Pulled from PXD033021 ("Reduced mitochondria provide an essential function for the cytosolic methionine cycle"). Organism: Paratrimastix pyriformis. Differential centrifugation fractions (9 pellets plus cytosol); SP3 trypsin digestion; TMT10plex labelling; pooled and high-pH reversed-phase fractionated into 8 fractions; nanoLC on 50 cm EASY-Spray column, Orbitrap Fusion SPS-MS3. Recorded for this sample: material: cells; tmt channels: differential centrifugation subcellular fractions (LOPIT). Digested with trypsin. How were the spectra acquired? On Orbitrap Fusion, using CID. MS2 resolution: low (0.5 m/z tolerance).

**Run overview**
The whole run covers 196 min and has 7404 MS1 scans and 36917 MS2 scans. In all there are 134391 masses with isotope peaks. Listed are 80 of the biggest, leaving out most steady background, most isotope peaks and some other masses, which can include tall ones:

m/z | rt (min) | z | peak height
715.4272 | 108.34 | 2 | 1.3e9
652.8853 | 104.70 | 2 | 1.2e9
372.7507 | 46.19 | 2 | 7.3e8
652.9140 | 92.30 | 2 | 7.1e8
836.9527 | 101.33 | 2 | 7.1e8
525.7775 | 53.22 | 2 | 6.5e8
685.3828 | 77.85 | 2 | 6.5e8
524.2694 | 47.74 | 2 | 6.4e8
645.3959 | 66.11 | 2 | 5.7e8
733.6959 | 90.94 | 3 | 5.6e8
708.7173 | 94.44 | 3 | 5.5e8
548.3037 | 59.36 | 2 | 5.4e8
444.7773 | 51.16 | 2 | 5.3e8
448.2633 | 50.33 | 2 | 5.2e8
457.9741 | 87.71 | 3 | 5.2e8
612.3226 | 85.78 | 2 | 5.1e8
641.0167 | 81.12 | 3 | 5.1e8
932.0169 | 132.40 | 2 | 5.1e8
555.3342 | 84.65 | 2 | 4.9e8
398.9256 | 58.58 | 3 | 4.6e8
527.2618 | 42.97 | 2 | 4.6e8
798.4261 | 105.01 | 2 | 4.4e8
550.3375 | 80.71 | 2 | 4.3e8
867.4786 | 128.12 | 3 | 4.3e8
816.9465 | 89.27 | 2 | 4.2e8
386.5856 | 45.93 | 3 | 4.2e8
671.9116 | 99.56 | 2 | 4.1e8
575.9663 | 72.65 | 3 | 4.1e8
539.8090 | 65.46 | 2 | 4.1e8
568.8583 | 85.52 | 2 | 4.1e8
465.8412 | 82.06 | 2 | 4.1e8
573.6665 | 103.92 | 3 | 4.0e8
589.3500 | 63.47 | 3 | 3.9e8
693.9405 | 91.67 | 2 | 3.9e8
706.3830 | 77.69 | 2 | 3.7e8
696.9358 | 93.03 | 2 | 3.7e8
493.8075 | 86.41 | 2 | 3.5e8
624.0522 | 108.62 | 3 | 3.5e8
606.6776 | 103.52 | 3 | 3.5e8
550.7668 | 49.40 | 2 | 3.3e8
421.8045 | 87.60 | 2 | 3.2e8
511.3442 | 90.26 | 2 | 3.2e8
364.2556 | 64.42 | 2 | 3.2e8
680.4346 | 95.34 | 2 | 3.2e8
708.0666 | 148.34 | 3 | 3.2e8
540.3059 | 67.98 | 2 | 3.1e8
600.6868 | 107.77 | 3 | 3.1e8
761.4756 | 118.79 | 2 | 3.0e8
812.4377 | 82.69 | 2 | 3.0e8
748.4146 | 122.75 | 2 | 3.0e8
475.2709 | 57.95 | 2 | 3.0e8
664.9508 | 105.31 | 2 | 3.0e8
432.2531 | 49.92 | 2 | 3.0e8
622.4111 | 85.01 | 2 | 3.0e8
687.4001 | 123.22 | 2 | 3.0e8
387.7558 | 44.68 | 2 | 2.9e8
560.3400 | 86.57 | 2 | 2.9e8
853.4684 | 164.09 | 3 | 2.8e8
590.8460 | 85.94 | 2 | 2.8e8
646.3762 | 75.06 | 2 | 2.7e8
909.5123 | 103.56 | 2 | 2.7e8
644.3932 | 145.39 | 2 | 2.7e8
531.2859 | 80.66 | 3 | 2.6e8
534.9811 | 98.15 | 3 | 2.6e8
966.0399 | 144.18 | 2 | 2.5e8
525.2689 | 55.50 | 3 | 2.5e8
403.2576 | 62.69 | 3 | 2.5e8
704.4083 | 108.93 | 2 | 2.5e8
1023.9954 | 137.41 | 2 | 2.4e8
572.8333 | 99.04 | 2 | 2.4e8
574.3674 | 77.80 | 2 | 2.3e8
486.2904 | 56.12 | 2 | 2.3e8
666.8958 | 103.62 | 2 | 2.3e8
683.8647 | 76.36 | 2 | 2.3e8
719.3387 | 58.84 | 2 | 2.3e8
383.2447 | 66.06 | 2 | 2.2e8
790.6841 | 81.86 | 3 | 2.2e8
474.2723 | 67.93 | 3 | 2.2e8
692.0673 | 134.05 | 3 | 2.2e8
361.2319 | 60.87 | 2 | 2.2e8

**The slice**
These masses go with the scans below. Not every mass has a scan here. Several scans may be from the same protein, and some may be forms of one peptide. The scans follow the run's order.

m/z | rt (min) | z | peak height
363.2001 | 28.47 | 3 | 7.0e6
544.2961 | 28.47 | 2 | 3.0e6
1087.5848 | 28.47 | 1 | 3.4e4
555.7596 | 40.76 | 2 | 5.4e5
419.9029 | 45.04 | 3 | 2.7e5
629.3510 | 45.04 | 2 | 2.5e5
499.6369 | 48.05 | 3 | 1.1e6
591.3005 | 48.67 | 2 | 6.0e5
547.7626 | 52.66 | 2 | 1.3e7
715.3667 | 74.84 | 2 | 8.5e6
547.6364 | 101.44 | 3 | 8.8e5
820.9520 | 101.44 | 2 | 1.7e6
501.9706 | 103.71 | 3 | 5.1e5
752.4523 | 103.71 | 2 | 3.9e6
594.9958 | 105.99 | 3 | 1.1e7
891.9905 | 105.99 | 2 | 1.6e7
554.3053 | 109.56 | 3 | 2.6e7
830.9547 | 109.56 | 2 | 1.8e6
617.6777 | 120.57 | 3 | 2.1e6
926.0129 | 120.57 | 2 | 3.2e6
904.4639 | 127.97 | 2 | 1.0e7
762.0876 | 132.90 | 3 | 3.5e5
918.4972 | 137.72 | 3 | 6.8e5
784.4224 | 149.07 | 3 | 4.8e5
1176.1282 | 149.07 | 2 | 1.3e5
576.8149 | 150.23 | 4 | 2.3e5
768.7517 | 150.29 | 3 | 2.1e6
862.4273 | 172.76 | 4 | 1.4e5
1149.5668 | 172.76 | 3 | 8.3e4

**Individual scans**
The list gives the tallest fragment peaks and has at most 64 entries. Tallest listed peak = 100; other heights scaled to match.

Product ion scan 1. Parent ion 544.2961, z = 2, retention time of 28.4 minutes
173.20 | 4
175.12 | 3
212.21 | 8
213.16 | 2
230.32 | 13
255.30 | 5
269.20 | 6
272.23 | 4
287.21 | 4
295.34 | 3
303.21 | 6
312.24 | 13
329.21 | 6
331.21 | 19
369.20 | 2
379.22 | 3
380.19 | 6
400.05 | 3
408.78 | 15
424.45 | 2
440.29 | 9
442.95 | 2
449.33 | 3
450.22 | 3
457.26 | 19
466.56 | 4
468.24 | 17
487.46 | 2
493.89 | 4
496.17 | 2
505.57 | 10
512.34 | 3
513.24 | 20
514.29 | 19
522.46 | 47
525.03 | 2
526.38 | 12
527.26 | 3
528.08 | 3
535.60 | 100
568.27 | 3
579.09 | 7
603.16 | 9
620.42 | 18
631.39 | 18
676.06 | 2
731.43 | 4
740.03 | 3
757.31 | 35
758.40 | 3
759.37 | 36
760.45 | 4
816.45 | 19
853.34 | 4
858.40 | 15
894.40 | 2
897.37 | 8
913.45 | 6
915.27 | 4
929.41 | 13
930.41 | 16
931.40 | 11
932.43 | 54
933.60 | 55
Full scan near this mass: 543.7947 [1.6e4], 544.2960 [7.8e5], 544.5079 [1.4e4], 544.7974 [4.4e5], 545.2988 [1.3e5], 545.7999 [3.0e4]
Fragment assignments:
535.60	precursor-H2O++
759.37	b4
757.31	y6
816.45	b5
331.21	b1
457.26	y4
631.39	b3
620.42	y5
468.24	b2
408.78	b5++
312.24	y3-NH3
440.29	a2
329.21	y3
303.21	a1
913.45	b6
760.45	b4 iso1
272.23	y2
731.43	a4
450.22	b2-H2O
758.40	y6 iso1
379.22	y6++
175.12	y1
Leading candidate: (+229.16)-THYQGPR 99%
Protein: Narbonolide/10-deoxymethynolide synthase PikA1 (PAPYR_8948, A0ABQ8U9J5)

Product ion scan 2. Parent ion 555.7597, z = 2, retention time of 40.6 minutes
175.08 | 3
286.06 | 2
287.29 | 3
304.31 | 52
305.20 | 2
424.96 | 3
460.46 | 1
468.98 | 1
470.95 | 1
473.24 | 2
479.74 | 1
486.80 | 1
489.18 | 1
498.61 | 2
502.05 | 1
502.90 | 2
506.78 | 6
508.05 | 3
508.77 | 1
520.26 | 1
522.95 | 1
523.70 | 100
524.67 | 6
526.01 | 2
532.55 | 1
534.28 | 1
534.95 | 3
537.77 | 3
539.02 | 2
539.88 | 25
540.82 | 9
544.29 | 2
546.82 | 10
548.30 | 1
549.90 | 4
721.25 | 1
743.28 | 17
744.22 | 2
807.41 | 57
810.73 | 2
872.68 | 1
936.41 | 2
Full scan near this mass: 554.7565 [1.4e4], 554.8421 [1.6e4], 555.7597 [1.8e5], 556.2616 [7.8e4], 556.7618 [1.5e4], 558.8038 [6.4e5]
Fragment assignments:
807.41	b5
304.31	y2
546.82	precursor-H2O++
175.08	y1
287.29	y2-NH3
508.05	b2
Leading candidate: (+229.16)-M(+15.99)MSPDER 45%; or (+229.16)-MM(+15.99)SPDER 40%; or other 15%
Protein: Narbonolide/10-deoxymethynolide synthase PikA1 (PAPYR_8948, A0ABQ8U9J5), if the peptide is right

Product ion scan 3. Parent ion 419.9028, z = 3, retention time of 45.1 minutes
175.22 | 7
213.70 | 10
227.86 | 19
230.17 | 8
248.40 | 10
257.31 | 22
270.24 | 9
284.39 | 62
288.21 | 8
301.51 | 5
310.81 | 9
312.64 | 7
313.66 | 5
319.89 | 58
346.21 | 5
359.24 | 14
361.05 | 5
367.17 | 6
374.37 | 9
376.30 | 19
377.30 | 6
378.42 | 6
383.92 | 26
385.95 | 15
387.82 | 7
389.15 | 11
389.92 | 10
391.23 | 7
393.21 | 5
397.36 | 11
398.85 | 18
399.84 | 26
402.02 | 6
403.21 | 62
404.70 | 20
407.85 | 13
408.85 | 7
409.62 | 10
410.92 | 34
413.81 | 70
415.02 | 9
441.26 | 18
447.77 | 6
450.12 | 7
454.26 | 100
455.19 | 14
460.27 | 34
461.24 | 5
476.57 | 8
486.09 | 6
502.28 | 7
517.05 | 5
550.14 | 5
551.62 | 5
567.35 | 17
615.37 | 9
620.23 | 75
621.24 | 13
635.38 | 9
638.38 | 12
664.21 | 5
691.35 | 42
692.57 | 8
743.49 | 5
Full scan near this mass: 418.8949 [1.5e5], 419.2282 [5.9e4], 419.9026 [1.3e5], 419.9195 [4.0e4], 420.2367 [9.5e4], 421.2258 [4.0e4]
Fragment assignments:
454.26	b2
620.23	y5
413.81	precursor-H2O+++
284.39	b3++
403.21	y7++
319.89	b4++
691.35	y6
460.27	y4
399.84	b5++
227.86	b2++
441.26	b6-H2O++
567.35	b3
455.19	b2 iso1
359.24	y3
621.24	y5 iso1
638.38	b4
310.81	y5++ or b4-H2O++
270.24	y2-H2O
288.21	y2
175.22	y1
346.21	y6++
461.24	y4 iso1
Leading candidate: (+229.16)-SHLAC(+57.02)TALR 99%
Protein: Narbonolide/10-deoxymethynolide synthase PikA1 (PAPYR_8948, A0ABQ8U9J5)

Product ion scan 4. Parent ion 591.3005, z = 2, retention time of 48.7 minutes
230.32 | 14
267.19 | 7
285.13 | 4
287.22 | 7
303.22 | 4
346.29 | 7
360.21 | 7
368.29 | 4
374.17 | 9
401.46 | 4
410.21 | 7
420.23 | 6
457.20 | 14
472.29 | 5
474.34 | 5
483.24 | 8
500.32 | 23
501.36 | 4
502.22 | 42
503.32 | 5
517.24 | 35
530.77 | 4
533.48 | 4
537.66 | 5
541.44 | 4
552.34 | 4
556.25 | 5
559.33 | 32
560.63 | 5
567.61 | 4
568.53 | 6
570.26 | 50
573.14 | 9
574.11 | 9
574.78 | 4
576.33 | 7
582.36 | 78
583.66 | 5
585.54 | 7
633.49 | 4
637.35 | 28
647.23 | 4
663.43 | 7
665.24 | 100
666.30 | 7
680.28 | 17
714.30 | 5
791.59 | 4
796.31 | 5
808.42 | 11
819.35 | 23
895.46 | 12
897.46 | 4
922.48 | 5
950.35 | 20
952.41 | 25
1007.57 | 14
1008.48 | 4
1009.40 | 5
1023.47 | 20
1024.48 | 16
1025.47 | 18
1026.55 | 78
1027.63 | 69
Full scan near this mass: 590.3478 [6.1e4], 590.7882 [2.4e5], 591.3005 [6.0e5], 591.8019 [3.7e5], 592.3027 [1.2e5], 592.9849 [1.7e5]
Fragment assignments:
665.24	b4
582.36	precursor-H2O++
502.22	b3
517.24	y5
637.35	a4
500.32	y5-NH3
819.35	b6
950.35	b7
680.28	y6
1007.57	b8
895.46	y8
808.42	y7
374.17	b2
287.22	b1
666.30	b4 iso1
420.23	y4
503.32	b3 iso1
474.34	a3
501.36	y5-NH3 iso1
1008.48	b8 iso1
647.23	b4-H2O
Leading candidate: (+229.16)-GSQYPGMGR 99%
Protein: Narbonolide/10-deoxymethynolide synthase PikA1 (PAPYR_8948, A0ABQ8U9J5)

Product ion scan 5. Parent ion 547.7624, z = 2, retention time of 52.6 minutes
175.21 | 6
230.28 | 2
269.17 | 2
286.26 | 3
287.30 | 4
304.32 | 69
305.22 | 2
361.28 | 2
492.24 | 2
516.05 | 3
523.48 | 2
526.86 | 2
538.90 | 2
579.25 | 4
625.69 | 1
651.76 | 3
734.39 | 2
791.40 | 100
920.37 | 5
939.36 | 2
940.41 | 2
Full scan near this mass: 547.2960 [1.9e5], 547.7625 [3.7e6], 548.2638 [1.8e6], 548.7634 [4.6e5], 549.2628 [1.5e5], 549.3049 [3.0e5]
Fragment assignments:
791.40	b5
304.32	y2
175.21	y1
920.37	b6
579.25	b3
287.30	y2-NH3
286.26	y2-H2O
538.90	precursor-H2O++
492.24	b2
734.39	y6
361.28	b1
Leading candidate: (+229.16)-MMSPDER 99%
Protein: Narbonolide/10-deoxymethynolide synthase PikA1 (PAPYR_8948, A0ABQ8U9J5)

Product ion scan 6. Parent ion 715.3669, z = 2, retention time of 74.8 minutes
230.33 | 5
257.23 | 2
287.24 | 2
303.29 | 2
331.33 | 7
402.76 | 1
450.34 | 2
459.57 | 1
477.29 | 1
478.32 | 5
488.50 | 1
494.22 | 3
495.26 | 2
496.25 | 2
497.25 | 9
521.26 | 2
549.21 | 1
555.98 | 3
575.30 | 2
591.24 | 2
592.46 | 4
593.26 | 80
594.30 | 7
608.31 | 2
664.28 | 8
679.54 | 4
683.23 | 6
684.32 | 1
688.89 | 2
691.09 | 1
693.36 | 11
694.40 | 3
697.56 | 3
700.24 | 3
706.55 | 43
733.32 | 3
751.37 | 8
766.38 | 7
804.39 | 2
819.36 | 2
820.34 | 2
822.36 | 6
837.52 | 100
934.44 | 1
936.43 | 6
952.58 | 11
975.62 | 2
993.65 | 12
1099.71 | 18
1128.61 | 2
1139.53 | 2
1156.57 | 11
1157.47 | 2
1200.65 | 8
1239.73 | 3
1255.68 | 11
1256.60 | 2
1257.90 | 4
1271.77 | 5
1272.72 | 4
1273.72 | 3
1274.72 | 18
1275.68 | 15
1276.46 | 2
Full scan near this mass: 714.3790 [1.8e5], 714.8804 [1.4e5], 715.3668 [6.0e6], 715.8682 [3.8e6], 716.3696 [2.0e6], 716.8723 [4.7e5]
Fragment assignments:
837.52	y8
593.26	b3
706.55	precursor-H2O++
1099.71	y10
993.65	b8
1156.57	b9
952.58	y9
1255.68	b10
664.28	b4
751.37	b5
331.33	b1
594.30	b3 iso1
766.38	y7
936.43	b7
822.36	b6
478.32	b2
679.54	y6
494.22	y4
733.32	b5-H2O
591.24	y5-NH3
1128.61	a9
608.31	y5
820.34	y8-NH3
1256.60	b10 iso1
303.29	a1
1157.47	b9 iso1
Leading candidate: (+229.16)-TFDASANGYVR 99%
Protein: Narbonolide/10-deoxymethynolide synthase PikA1 (PAPYR_8948, A0ABQ8U9J5)

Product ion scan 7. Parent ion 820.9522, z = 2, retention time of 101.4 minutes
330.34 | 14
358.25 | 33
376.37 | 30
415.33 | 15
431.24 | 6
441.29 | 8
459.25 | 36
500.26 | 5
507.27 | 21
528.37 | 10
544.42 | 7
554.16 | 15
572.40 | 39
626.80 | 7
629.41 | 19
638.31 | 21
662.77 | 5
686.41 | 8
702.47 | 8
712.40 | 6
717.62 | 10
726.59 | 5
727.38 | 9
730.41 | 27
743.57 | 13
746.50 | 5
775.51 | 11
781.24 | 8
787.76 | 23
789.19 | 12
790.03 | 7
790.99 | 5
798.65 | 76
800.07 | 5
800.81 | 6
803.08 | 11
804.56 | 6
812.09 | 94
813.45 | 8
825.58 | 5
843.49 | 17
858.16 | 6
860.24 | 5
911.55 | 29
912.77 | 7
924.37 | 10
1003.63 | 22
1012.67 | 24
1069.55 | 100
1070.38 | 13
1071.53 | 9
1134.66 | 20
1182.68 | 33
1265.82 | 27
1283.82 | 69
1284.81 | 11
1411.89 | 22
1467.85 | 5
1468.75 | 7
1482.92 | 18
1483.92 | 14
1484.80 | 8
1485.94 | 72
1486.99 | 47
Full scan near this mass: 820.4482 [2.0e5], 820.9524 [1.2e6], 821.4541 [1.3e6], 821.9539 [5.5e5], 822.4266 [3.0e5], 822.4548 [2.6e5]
Fragment assignments:
1069.55	y7
812.09	precursor-H2O++
798.65	y4
1283.82	y9
572.40	b3
459.25	b2
1182.68	y8
358.25	b1
376.37	y1
911.55	y5
730.41	b5
1265.82	b9 or y9-H2O
1012.67	y6
1003.63	b7
638.31	y3
507.27	y2
1134.66	b8
629.41	b4
843.49	b6
330.34	a1
1070.38	y7 iso1
1284.81	y9 iso1
441.29	b2-H2O
702.47	a5
544.42	a3
712.40	b5-H2O
431.24	a2
825.58	b6-H2O
Leading candidate: (+229.16)-QTIGTLC(+57.02)MMK(+229.16) 99%
Protein: Narbonolide/10-deoxymethynolide synthase PikA1 (PAPYR_8948, A0ABQ8U9J5)

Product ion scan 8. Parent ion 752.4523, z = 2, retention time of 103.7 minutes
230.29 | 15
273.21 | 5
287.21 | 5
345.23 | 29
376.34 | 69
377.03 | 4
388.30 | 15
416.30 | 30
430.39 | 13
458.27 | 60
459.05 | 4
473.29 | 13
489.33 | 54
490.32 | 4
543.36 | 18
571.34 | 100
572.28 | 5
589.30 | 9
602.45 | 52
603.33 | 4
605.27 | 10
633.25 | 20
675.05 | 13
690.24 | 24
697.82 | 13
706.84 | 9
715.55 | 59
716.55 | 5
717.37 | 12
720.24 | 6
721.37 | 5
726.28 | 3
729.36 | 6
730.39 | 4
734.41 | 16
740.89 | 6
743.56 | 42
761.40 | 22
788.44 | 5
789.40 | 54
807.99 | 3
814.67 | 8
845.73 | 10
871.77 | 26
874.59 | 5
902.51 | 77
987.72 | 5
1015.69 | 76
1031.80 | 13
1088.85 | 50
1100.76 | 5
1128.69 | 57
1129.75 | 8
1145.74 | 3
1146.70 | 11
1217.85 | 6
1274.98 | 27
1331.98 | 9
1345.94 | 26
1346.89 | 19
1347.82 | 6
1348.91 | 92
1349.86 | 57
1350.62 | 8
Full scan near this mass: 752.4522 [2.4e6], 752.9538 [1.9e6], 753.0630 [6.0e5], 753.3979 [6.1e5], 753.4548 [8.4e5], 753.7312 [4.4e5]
Fragment assignments:
902.51	b7
1015.69	b8
376.34	y1
715.55	y4
1128.69	b9
489.33	y2
789.40	b6
602.45	y3
1088.85	y8
743.56	precursor-H2O++
416.30	b2
871.77	y6
690.24	b5
761.40	a6
633.25	b4
388.30	a2
473.29	b3
1031.80	y7
605.27	a4
1129.75	b9 iso1
814.67	y5
1217.85	y9
287.21	b1
874.59	a7
716.55	y4 iso1
1100.76	a9
603.33	y3 iso1
490.32	y2 iso1
Leading candidate: (+229.16)-GEGC(+57.02)GVLLLK(+229.16) 99%
Protein: Narbonolide/10-deoxymethynolide synthase PikA1 (PAPYR_8948, A0ABQ8U9J5)

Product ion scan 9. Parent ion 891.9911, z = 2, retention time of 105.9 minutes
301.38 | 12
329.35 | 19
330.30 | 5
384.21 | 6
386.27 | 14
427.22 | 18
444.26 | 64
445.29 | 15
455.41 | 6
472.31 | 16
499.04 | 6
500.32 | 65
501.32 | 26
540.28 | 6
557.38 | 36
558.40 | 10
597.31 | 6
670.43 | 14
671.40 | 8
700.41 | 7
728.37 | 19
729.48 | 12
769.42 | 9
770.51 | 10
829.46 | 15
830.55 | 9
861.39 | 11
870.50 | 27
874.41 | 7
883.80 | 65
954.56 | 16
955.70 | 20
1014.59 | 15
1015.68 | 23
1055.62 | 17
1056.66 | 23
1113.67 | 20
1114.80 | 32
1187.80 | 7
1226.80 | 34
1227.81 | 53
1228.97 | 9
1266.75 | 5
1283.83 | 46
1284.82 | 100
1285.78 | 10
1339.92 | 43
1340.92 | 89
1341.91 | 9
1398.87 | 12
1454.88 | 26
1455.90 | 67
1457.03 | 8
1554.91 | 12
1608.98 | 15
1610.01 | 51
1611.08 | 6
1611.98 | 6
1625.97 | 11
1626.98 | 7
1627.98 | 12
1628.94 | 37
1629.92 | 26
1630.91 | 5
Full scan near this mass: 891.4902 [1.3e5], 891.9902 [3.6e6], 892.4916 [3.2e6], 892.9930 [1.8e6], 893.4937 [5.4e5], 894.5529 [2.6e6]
Fragment assignments:
500.32	b3
444.26	y4
1283.83	y12
1339.92	b11
557.38	y5
1226.80	b10
501.32	b3 iso1
1454.88	y14
1113.67	b9
728.37	b5
329.35	b1
427.22	y4-NH3
1055.62	y10
954.56	y9
472.31	a3
1014.59	b8
829.46	b6
1608.98	b14
445.29	y4 iso1
386.27	b2
670.43	y6
301.38	a1
558.40	y5 iso1
830.55	b6 iso1
769.42	y7
700.41	a5
597.31	b4
540.28	y5-NH3
1266.75	y12-NH3
Leading candidate: (+229.16)-VGNPMTGQVILPGDR 99%
Protein: Narbonolide/10-deoxymethynolide synthase PikA1 (PAPYR_8948, A0ABQ8U9J5)

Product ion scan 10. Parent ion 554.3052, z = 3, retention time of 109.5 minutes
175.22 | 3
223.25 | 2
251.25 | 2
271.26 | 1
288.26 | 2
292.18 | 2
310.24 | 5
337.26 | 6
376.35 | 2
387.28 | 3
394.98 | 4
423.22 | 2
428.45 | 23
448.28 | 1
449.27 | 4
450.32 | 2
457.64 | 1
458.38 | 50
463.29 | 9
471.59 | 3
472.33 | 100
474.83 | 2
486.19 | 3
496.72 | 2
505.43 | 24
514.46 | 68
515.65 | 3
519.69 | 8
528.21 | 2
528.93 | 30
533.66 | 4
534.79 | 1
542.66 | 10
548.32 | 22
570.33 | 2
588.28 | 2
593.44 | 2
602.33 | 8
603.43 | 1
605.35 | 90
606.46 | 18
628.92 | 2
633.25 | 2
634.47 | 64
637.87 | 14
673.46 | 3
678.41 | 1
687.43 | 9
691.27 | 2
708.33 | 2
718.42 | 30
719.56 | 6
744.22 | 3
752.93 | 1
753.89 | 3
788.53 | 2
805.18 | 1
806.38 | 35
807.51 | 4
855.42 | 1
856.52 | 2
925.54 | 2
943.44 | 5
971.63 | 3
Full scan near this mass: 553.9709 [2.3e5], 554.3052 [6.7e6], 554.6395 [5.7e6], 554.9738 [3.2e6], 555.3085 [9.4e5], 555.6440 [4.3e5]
Fragment assignments:
472.33	b7++
605.35	y5
514.46	y9++
634.47	b4
458.38	y4
806.38	b6
528.93	b8++
718.42	y6
505.43	y9-H2O++
428.45	y7++
548.32	precursor-H2O+++
606.46	y5 iso1
637.87	b10++
463.29	b7-H2O++
687.43	b11++
519.69	b8-H2O++
602.33	b9++
719.56	y6 iso1
943.44	b7
807.51	b6 iso1
387.28	y3
175.22	y1
288.26	y2
448.28	b2
Leading candidate: (+229.16)-AFADGDHIFAVIR 99%
Protein: Narbonolide/10-deoxymethynolide synthase PikA1 (PAPYR_8948, A0ABQ8U9J5)

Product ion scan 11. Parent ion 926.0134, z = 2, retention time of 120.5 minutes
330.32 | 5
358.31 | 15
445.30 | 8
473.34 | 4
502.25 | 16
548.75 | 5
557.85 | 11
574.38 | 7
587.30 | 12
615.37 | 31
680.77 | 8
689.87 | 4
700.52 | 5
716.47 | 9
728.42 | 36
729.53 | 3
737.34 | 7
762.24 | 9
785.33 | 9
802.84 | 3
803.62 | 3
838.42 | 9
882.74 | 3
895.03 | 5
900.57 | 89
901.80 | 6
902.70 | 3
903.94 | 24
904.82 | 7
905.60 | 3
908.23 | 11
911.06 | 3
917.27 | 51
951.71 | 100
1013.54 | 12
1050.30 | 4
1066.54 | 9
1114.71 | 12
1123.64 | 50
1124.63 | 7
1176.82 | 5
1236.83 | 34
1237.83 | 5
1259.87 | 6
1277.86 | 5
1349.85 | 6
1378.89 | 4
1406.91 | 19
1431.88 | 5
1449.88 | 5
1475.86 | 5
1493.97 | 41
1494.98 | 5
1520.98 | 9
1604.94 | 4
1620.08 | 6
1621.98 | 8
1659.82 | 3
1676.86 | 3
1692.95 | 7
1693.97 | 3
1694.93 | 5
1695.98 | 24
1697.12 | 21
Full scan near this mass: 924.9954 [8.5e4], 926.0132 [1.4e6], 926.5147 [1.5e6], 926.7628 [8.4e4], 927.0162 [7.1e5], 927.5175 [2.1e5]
Fragment assignments:
951.71	y9
900.57	b7
917.27	precursor-H2O++
1123.64	y11
1493.97	y15
728.42	b5
1236.83	y12
615.37	b4
1406.91	y14
502.25	b3
358.31	b1
1114.71	b9
587.30	a4
1013.54	b8
838.42	y8
785.33	b6
1520.98	b13
1066.54	y10
445.30	b2
737.34	y7
574.38	y6
1124.63	y11 iso1
1620.08	b14
1259.87	b10-H2O
1349.85	y13
330.32	a1
1237.83	y12 iso1
1494.98	y15 iso1
1277.86	b10
1449.88	b12
1431.88	b12-H2O
1475.86	y15-H2O
700.52	a5
1378.89	b11
473.34	y5
1659.82	b15-NH3
882.74	b7-H2O
729.53	b5 iso1
1676.86	b15
Leading candidate: (+229.16)-QSGLLGDLTYTAAVGR 99%
Protein: Narbonolide/10-deoxymethynolide synthase PikA1 (PAPYR_8948, A0ABQ8U9J5)

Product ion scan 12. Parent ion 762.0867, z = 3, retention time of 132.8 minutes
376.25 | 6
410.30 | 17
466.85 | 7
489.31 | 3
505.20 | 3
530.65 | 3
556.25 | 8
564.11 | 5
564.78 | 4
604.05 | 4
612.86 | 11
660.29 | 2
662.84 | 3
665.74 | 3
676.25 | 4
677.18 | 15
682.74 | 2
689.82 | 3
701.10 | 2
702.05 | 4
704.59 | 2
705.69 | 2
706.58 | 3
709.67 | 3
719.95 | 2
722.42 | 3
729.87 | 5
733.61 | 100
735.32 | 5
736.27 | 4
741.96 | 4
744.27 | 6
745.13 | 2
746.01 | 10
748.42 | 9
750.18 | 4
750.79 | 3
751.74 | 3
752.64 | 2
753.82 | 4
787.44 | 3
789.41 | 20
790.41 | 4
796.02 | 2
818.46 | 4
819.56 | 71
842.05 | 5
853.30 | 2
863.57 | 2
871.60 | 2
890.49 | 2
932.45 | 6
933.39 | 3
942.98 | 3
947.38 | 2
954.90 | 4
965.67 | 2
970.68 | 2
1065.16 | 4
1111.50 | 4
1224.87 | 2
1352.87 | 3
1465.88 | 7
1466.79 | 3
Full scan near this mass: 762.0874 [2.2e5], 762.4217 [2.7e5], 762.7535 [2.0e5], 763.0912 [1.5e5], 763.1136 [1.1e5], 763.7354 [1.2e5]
Fragment assignments:
733.61	b12++
819.56	y5
789.41	b5
410.30	y5++
677.18	b11++
612.86	b10++
748.42	y12++
1465.88	b12
376.25	y1
932.45	y6
676.25	b4
790.41	b5 iso1
1111.50	b9
722.42	y4
505.20	y2
1466.79	b12 iso1
933.39	y6 iso1
1352.87	b11
890.49	b15++
Leading candidate: (+229.16)-MSVELPPGALQLPGC(+57.02)EK(+229.16) 99%
Protein: Narbonolide/10-deoxymethynolide synthase PikA1 (PAPYR_8948, A0ABQ8U9J5)

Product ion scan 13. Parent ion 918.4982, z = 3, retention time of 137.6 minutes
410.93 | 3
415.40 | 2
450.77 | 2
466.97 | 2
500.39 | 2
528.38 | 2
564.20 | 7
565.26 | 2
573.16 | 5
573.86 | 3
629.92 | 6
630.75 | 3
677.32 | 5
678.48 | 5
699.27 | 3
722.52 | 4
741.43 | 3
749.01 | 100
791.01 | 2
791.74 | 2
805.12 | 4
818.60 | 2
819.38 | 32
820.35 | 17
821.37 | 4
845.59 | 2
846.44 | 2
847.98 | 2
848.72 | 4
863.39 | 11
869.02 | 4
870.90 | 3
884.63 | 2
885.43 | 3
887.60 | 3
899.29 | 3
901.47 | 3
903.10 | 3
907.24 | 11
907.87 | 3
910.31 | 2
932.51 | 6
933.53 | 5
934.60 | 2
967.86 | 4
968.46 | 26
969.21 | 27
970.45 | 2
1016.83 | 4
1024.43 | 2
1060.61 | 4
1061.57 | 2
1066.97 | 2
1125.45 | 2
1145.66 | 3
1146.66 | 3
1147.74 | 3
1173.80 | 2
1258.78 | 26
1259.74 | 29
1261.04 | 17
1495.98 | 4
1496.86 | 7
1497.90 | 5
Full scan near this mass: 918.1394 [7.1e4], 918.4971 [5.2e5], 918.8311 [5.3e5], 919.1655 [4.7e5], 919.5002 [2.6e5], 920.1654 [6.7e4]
Against scan 12, this peptide measures about 469.23 Da heavier. Shared peaks include scan 12's y4, y5 and y6. Moved by the same mass, divided by the ion's charge: that scan's b4 to 1145.66 (b9 here), b5 to 1258.78 (b10 here), b12++ to 968.46 (b17++ here).
Fragment assignments:
819.38	y5
968.46	b17++
1258.78	b10
820.35	y5 iso1
932.51	y6
678.48	b11++
805.12	y13++
1495.98	y12
1060.61	y7
722.52	y4
1145.66	b9
1173.80	y8
528.38	b3
500.39	a3
1061.57	y7 iso1
791.01	b14++
415.40	b2
Leading candidate: (+229.16)-NAIGNMSVELPPGALQLPGC(+57.02)EK(+229.16) 99%
Protein: Narbonolide/10-deoxymethynolide synthase PikA1 (PAPYR_8948, A0ABQ8U9J5)

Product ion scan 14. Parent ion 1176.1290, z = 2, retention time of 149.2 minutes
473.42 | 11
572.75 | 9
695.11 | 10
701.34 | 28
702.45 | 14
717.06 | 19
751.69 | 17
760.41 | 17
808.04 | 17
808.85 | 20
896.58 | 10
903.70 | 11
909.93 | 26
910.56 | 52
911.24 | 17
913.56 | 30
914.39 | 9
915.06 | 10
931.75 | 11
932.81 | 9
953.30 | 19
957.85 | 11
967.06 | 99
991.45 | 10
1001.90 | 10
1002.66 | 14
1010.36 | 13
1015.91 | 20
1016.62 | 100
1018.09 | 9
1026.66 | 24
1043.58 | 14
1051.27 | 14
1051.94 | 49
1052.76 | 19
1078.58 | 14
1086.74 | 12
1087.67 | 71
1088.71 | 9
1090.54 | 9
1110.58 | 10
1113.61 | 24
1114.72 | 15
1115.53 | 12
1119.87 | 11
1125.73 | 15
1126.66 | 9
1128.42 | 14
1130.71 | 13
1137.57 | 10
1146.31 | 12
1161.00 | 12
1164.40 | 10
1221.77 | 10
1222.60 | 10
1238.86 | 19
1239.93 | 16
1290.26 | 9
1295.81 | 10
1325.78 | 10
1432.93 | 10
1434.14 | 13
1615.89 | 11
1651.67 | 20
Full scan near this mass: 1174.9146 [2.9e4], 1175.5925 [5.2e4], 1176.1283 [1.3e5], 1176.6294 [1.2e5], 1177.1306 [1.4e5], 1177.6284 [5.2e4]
Fragment assignments:
1051.94	b19++
913.56	b7
701.34	b5 or y7-H2O
1113.61	y11
1026.66	b8
1238.86	b10
1239.93	b10 iso1
1125.73	b9
1114.72	y11 iso1
473.42	b3
1432.93	b12
1295.81	b11
1325.78	y13
1018.09	y20++
1126.66	b9 iso1
914.39	b7 iso1
Leading candidate: (+229.16)-SVGVEPDIVLGHSLGEIVAAC(+57.02) 99%
Protein: Narbonolide/10-deoxymethynolide synthase PikA1 (PAPYR_8948, A0ABQ8U9J5)

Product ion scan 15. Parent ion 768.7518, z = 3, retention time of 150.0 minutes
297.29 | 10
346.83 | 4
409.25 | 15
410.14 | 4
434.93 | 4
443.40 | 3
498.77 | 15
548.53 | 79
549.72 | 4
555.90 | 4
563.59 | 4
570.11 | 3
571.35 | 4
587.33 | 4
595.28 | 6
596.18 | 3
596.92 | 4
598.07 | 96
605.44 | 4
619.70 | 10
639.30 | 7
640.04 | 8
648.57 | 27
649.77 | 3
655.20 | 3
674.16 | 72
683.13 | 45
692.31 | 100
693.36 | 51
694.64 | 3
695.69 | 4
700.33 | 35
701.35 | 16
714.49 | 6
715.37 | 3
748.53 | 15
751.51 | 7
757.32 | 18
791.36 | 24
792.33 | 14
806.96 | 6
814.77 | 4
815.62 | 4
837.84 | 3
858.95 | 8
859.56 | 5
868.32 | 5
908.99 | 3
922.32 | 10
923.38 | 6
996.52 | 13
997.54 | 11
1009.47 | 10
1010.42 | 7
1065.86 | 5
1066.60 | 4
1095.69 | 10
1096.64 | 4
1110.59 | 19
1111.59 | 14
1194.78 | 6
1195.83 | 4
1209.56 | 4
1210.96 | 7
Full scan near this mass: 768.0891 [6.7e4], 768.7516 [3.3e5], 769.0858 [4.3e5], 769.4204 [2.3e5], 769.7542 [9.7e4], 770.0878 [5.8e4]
Fragment assignments:
692.31	y5
598.07	b9++
548.53	b8++
693.36	y5 iso1
683.13	b11-H2O++
700.33	b4
648.57	b10++
791.36	y6
1110.59	y9
757.32	b12++
701.35	b4 iso1
409.25	y3
498.77	b7++
748.53	b12-H2O++
1111.59	y9 iso1
792.33	y6 iso1
996.52	b7
1009.47	y8
1095.69	b8
922.32	y7
639.30	b10-H2O++
1010.42	y8 iso1
1194.78	b9
595.28	y4
806.96	b13++
923.38	y7 iso1
859.56	y15++
1096.64	b8 iso1
587.33	b3
605.44	y10++
410.14	y3 iso1
555.90	y9++
1195.83	b9 iso1
1209.56	y10
596.18	y4 iso1
Leading candidate: (+229.16)-LEDIPAQVVTSMVPWPHR 99%
Protein: Narbonolide/10-deoxymethynolide synthase PikA1 (PAPYR_8948, A0ABQ8U9J5)

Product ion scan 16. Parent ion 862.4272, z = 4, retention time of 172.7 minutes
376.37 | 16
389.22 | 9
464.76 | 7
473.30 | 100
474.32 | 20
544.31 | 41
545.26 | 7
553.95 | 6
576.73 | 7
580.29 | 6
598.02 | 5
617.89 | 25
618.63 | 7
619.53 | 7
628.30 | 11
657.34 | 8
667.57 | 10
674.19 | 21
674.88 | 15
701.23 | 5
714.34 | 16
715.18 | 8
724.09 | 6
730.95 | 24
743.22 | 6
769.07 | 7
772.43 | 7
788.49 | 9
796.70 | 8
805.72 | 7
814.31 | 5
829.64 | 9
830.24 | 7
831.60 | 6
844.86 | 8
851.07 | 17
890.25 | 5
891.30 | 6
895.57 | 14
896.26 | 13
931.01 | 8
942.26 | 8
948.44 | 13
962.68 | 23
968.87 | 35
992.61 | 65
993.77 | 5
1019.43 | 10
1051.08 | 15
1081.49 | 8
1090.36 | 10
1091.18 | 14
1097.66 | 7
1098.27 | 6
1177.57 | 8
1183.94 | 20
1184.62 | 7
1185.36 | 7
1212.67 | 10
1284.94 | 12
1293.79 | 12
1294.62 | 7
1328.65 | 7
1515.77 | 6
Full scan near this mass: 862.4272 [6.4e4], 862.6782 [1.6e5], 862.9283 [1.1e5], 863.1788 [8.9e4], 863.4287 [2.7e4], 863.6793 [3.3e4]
Fragment assignments:
473.30	y2
544.31	y3
617.89	b10++
730.95	b12++
1183.94	b20++
474.32	y2 iso1
714.34	y5
376.37	y1
895.57	b15++
948.44	b6
1293.79	b22++
628.30	b4
1019.43	b7
1090.36	b18++
788.49	b5 or b13++
829.64	y13++
1081.49	y8 or b18-H2O++
715.18	y5 iso1
657.34	y4
1177.57	b9
576.73	y9++
545.26	y3 iso1
Leading candidate: (+229.16)-PGMIC(+57.02)C(+57.02)ASAGLLDDVDQFDAGYFGIAPK(+229.16) 99%
Protein: Narbonolide/10-deoxymethynolide synthase PikA1 (PAPYR_8948, A0ABQ8U9J5)

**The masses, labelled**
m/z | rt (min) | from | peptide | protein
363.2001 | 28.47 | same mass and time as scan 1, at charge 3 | (+229.16)-THYQGPR | Narbonolide/10-deoxymethynolide synthase PikA1 (A0ABQ8U9J5)
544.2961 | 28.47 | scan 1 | (+229.16)-THYQGPR | Narbonolide/10-deoxymethynolide synthase PikA1 (A0ABQ8U9J5)
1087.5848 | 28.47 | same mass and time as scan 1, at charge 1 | (+229.16)-THYQGPR | Narbonolide/10-deoxymethynolide synthase PikA1 (A0ABQ8U9J5)
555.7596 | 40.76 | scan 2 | (+229.16)-M(+15.99)MSPDER (only a guess) | Narbonolide/10-deoxymethynolide synthase PikA1 (A0ABQ8U9J5), if the peptide is right
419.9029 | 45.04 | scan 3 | (+229.16)-SHLAC(+57.02)TALR | Narbonolide/10-deoxymethynolide synthase PikA1 (A0ABQ8U9J5)
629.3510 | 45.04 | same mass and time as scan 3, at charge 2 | (+229.16)-SHLAC(+57.02)TALR | Narbonolide/10-deoxymethynolide synthase PikA1 (A0ABQ8U9J5)
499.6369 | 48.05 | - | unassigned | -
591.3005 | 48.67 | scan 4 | (+229.16)-GSQYPGMGR | Narbonolide/10-deoxymethynolide synthase PikA1 (A0ABQ8U9J5)
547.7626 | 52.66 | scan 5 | (+229.16)-MMSPDER | Narbonolide/10-deoxymethynolide synthase PikA1 (A0ABQ8U9J5)
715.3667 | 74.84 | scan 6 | (+229.16)-TFDASANGYVR | Narbonolide/10-deoxymethynolide synthase PikA1 (A0ABQ8U9J5)
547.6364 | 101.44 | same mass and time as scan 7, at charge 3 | (+229.16)-QTIGTLC(+57.02)MMK(+229.16) | Narbonolide/10-deoxymethynolide synthase PikA1 (A0ABQ8U9J5)
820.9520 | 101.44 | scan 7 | (+229.16)-QTIGTLC(+57.02)MMK(+229.16) | Narbonolide/10-deoxymethynolide synthase PikA1 (A0ABQ8U9J5)
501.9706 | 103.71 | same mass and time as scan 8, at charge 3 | (+229.16)-GEGC(+57.02)GVLLLK(+229.16) | Narbonolide/10-deoxymethynolide synthase PikA1 (A0ABQ8U9J5)
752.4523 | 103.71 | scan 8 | (+229.16)-GEGC(+57.02)GVLLLK(+229.16) | Narbonolide/10-deoxymethynolide synthase PikA1 (A0ABQ8U9J5)
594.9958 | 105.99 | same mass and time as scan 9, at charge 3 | (+229.16)-VGNPMTGQVILPGDR | Narbonolide/10-deoxymethynolide synthase PikA1 (A0ABQ8U9J5)
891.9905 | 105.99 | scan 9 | (+229.16)-VGNPMTGQVILPGDR | Narbonolide/10-deoxymethynolide synthase PikA1 (A0ABQ8U9J5)
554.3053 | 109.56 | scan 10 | (+229.16)-AFADGDHIFAVIR | Narbonolide/10-deoxymethynolide synthase PikA1 (A0ABQ8U9J5)
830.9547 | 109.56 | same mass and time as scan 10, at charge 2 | (+229.16)-AFADGDHIFAVIR | Narbonolide/10-deoxymethynolide synthase PikA1 (A0ABQ8U9J5)
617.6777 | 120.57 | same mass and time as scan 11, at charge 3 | (+229.16)-QSGLLGDLTYTAAVGR | Narbonolide/10-deoxymethynolide synthase PikA1 (A0ABQ8U9J5)
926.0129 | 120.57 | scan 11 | (+229.16)-QSGLLGDLTYTAAVGR | Narbonolide/10-deoxymethynolide synthase PikA1 (A0ABQ8U9J5)
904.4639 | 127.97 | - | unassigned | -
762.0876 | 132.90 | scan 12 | (+229.16)-MSVELPPGALQLPGC(+57.02)EK(+229.16) | Narbonolide/10-deoxymethynolide synthase PikA1 (A0ABQ8U9J5)
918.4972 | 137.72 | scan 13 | (+229.16)-NAIGNMSVELPPGALQLPGC(+57.02)EK(+229.16) | Narbonolide/10-deoxymethynolide synthase PikA1 (A0ABQ8U9J5)
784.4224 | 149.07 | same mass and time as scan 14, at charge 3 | (+229.16)-SVGVEPDIVLGHSLGEIVAAC(+57.02) | Narbonolide/10-deoxymethynolide synthase PikA1 (A0ABQ8U9J5)
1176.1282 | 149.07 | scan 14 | (+229.16)-SVGVEPDIVLGHSLGEIVAAC(+57.02) | Narbonolide/10-deoxymethynolide synthase PikA1 (A0ABQ8U9J5)
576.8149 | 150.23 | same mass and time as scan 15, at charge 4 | (+229.16)-LEDIPAQVVTSMVPWPHR | Narbonolide/10-deoxymethynolide synthase PikA1 (A0ABQ8U9J5)
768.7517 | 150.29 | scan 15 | (+229.16)-LEDIPAQVVTSMVPWPHR | Narbonolide/10-deoxymethynolide synthase PikA1 (A0ABQ8U9J5)
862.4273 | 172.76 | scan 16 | (+229.16)-PGMIC(+57.02)C(+57.02)ASAGLLDDVDQFDAGYFGIAPK(+229.16) | Narbonolide/10-deoxymethynolide synthase PikA1 (A0ABQ8U9J5)
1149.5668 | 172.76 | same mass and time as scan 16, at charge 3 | (+229.16)-PGMIC(+57.02)C(+57.02)ASAGLLDDVDQFDAGYFGIAPK(+229.16) | Narbonolide/10-deoxymethynolide synthase PikA1 (A0ABQ8U9J5)

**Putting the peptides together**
- Scans 1, 3, 4, 5, 6, 7, 8, 9, 10, 11, 12, 13, 14, 15 and 16: 15 peptides of Narbonolide/10-deoxymethynolide synthase PikA1 (PAPYR_8948, A0ABQ8U9J5). These scans cover residues 657-671, 744-765, 1052-1079, 1178-1186, 1205-1221, 1224-1244, 1249-1261, 1383-1400, 1472-1494, 1537-1545 and 1611-1631 of its 17079 residues. Scan 2 may belong here too.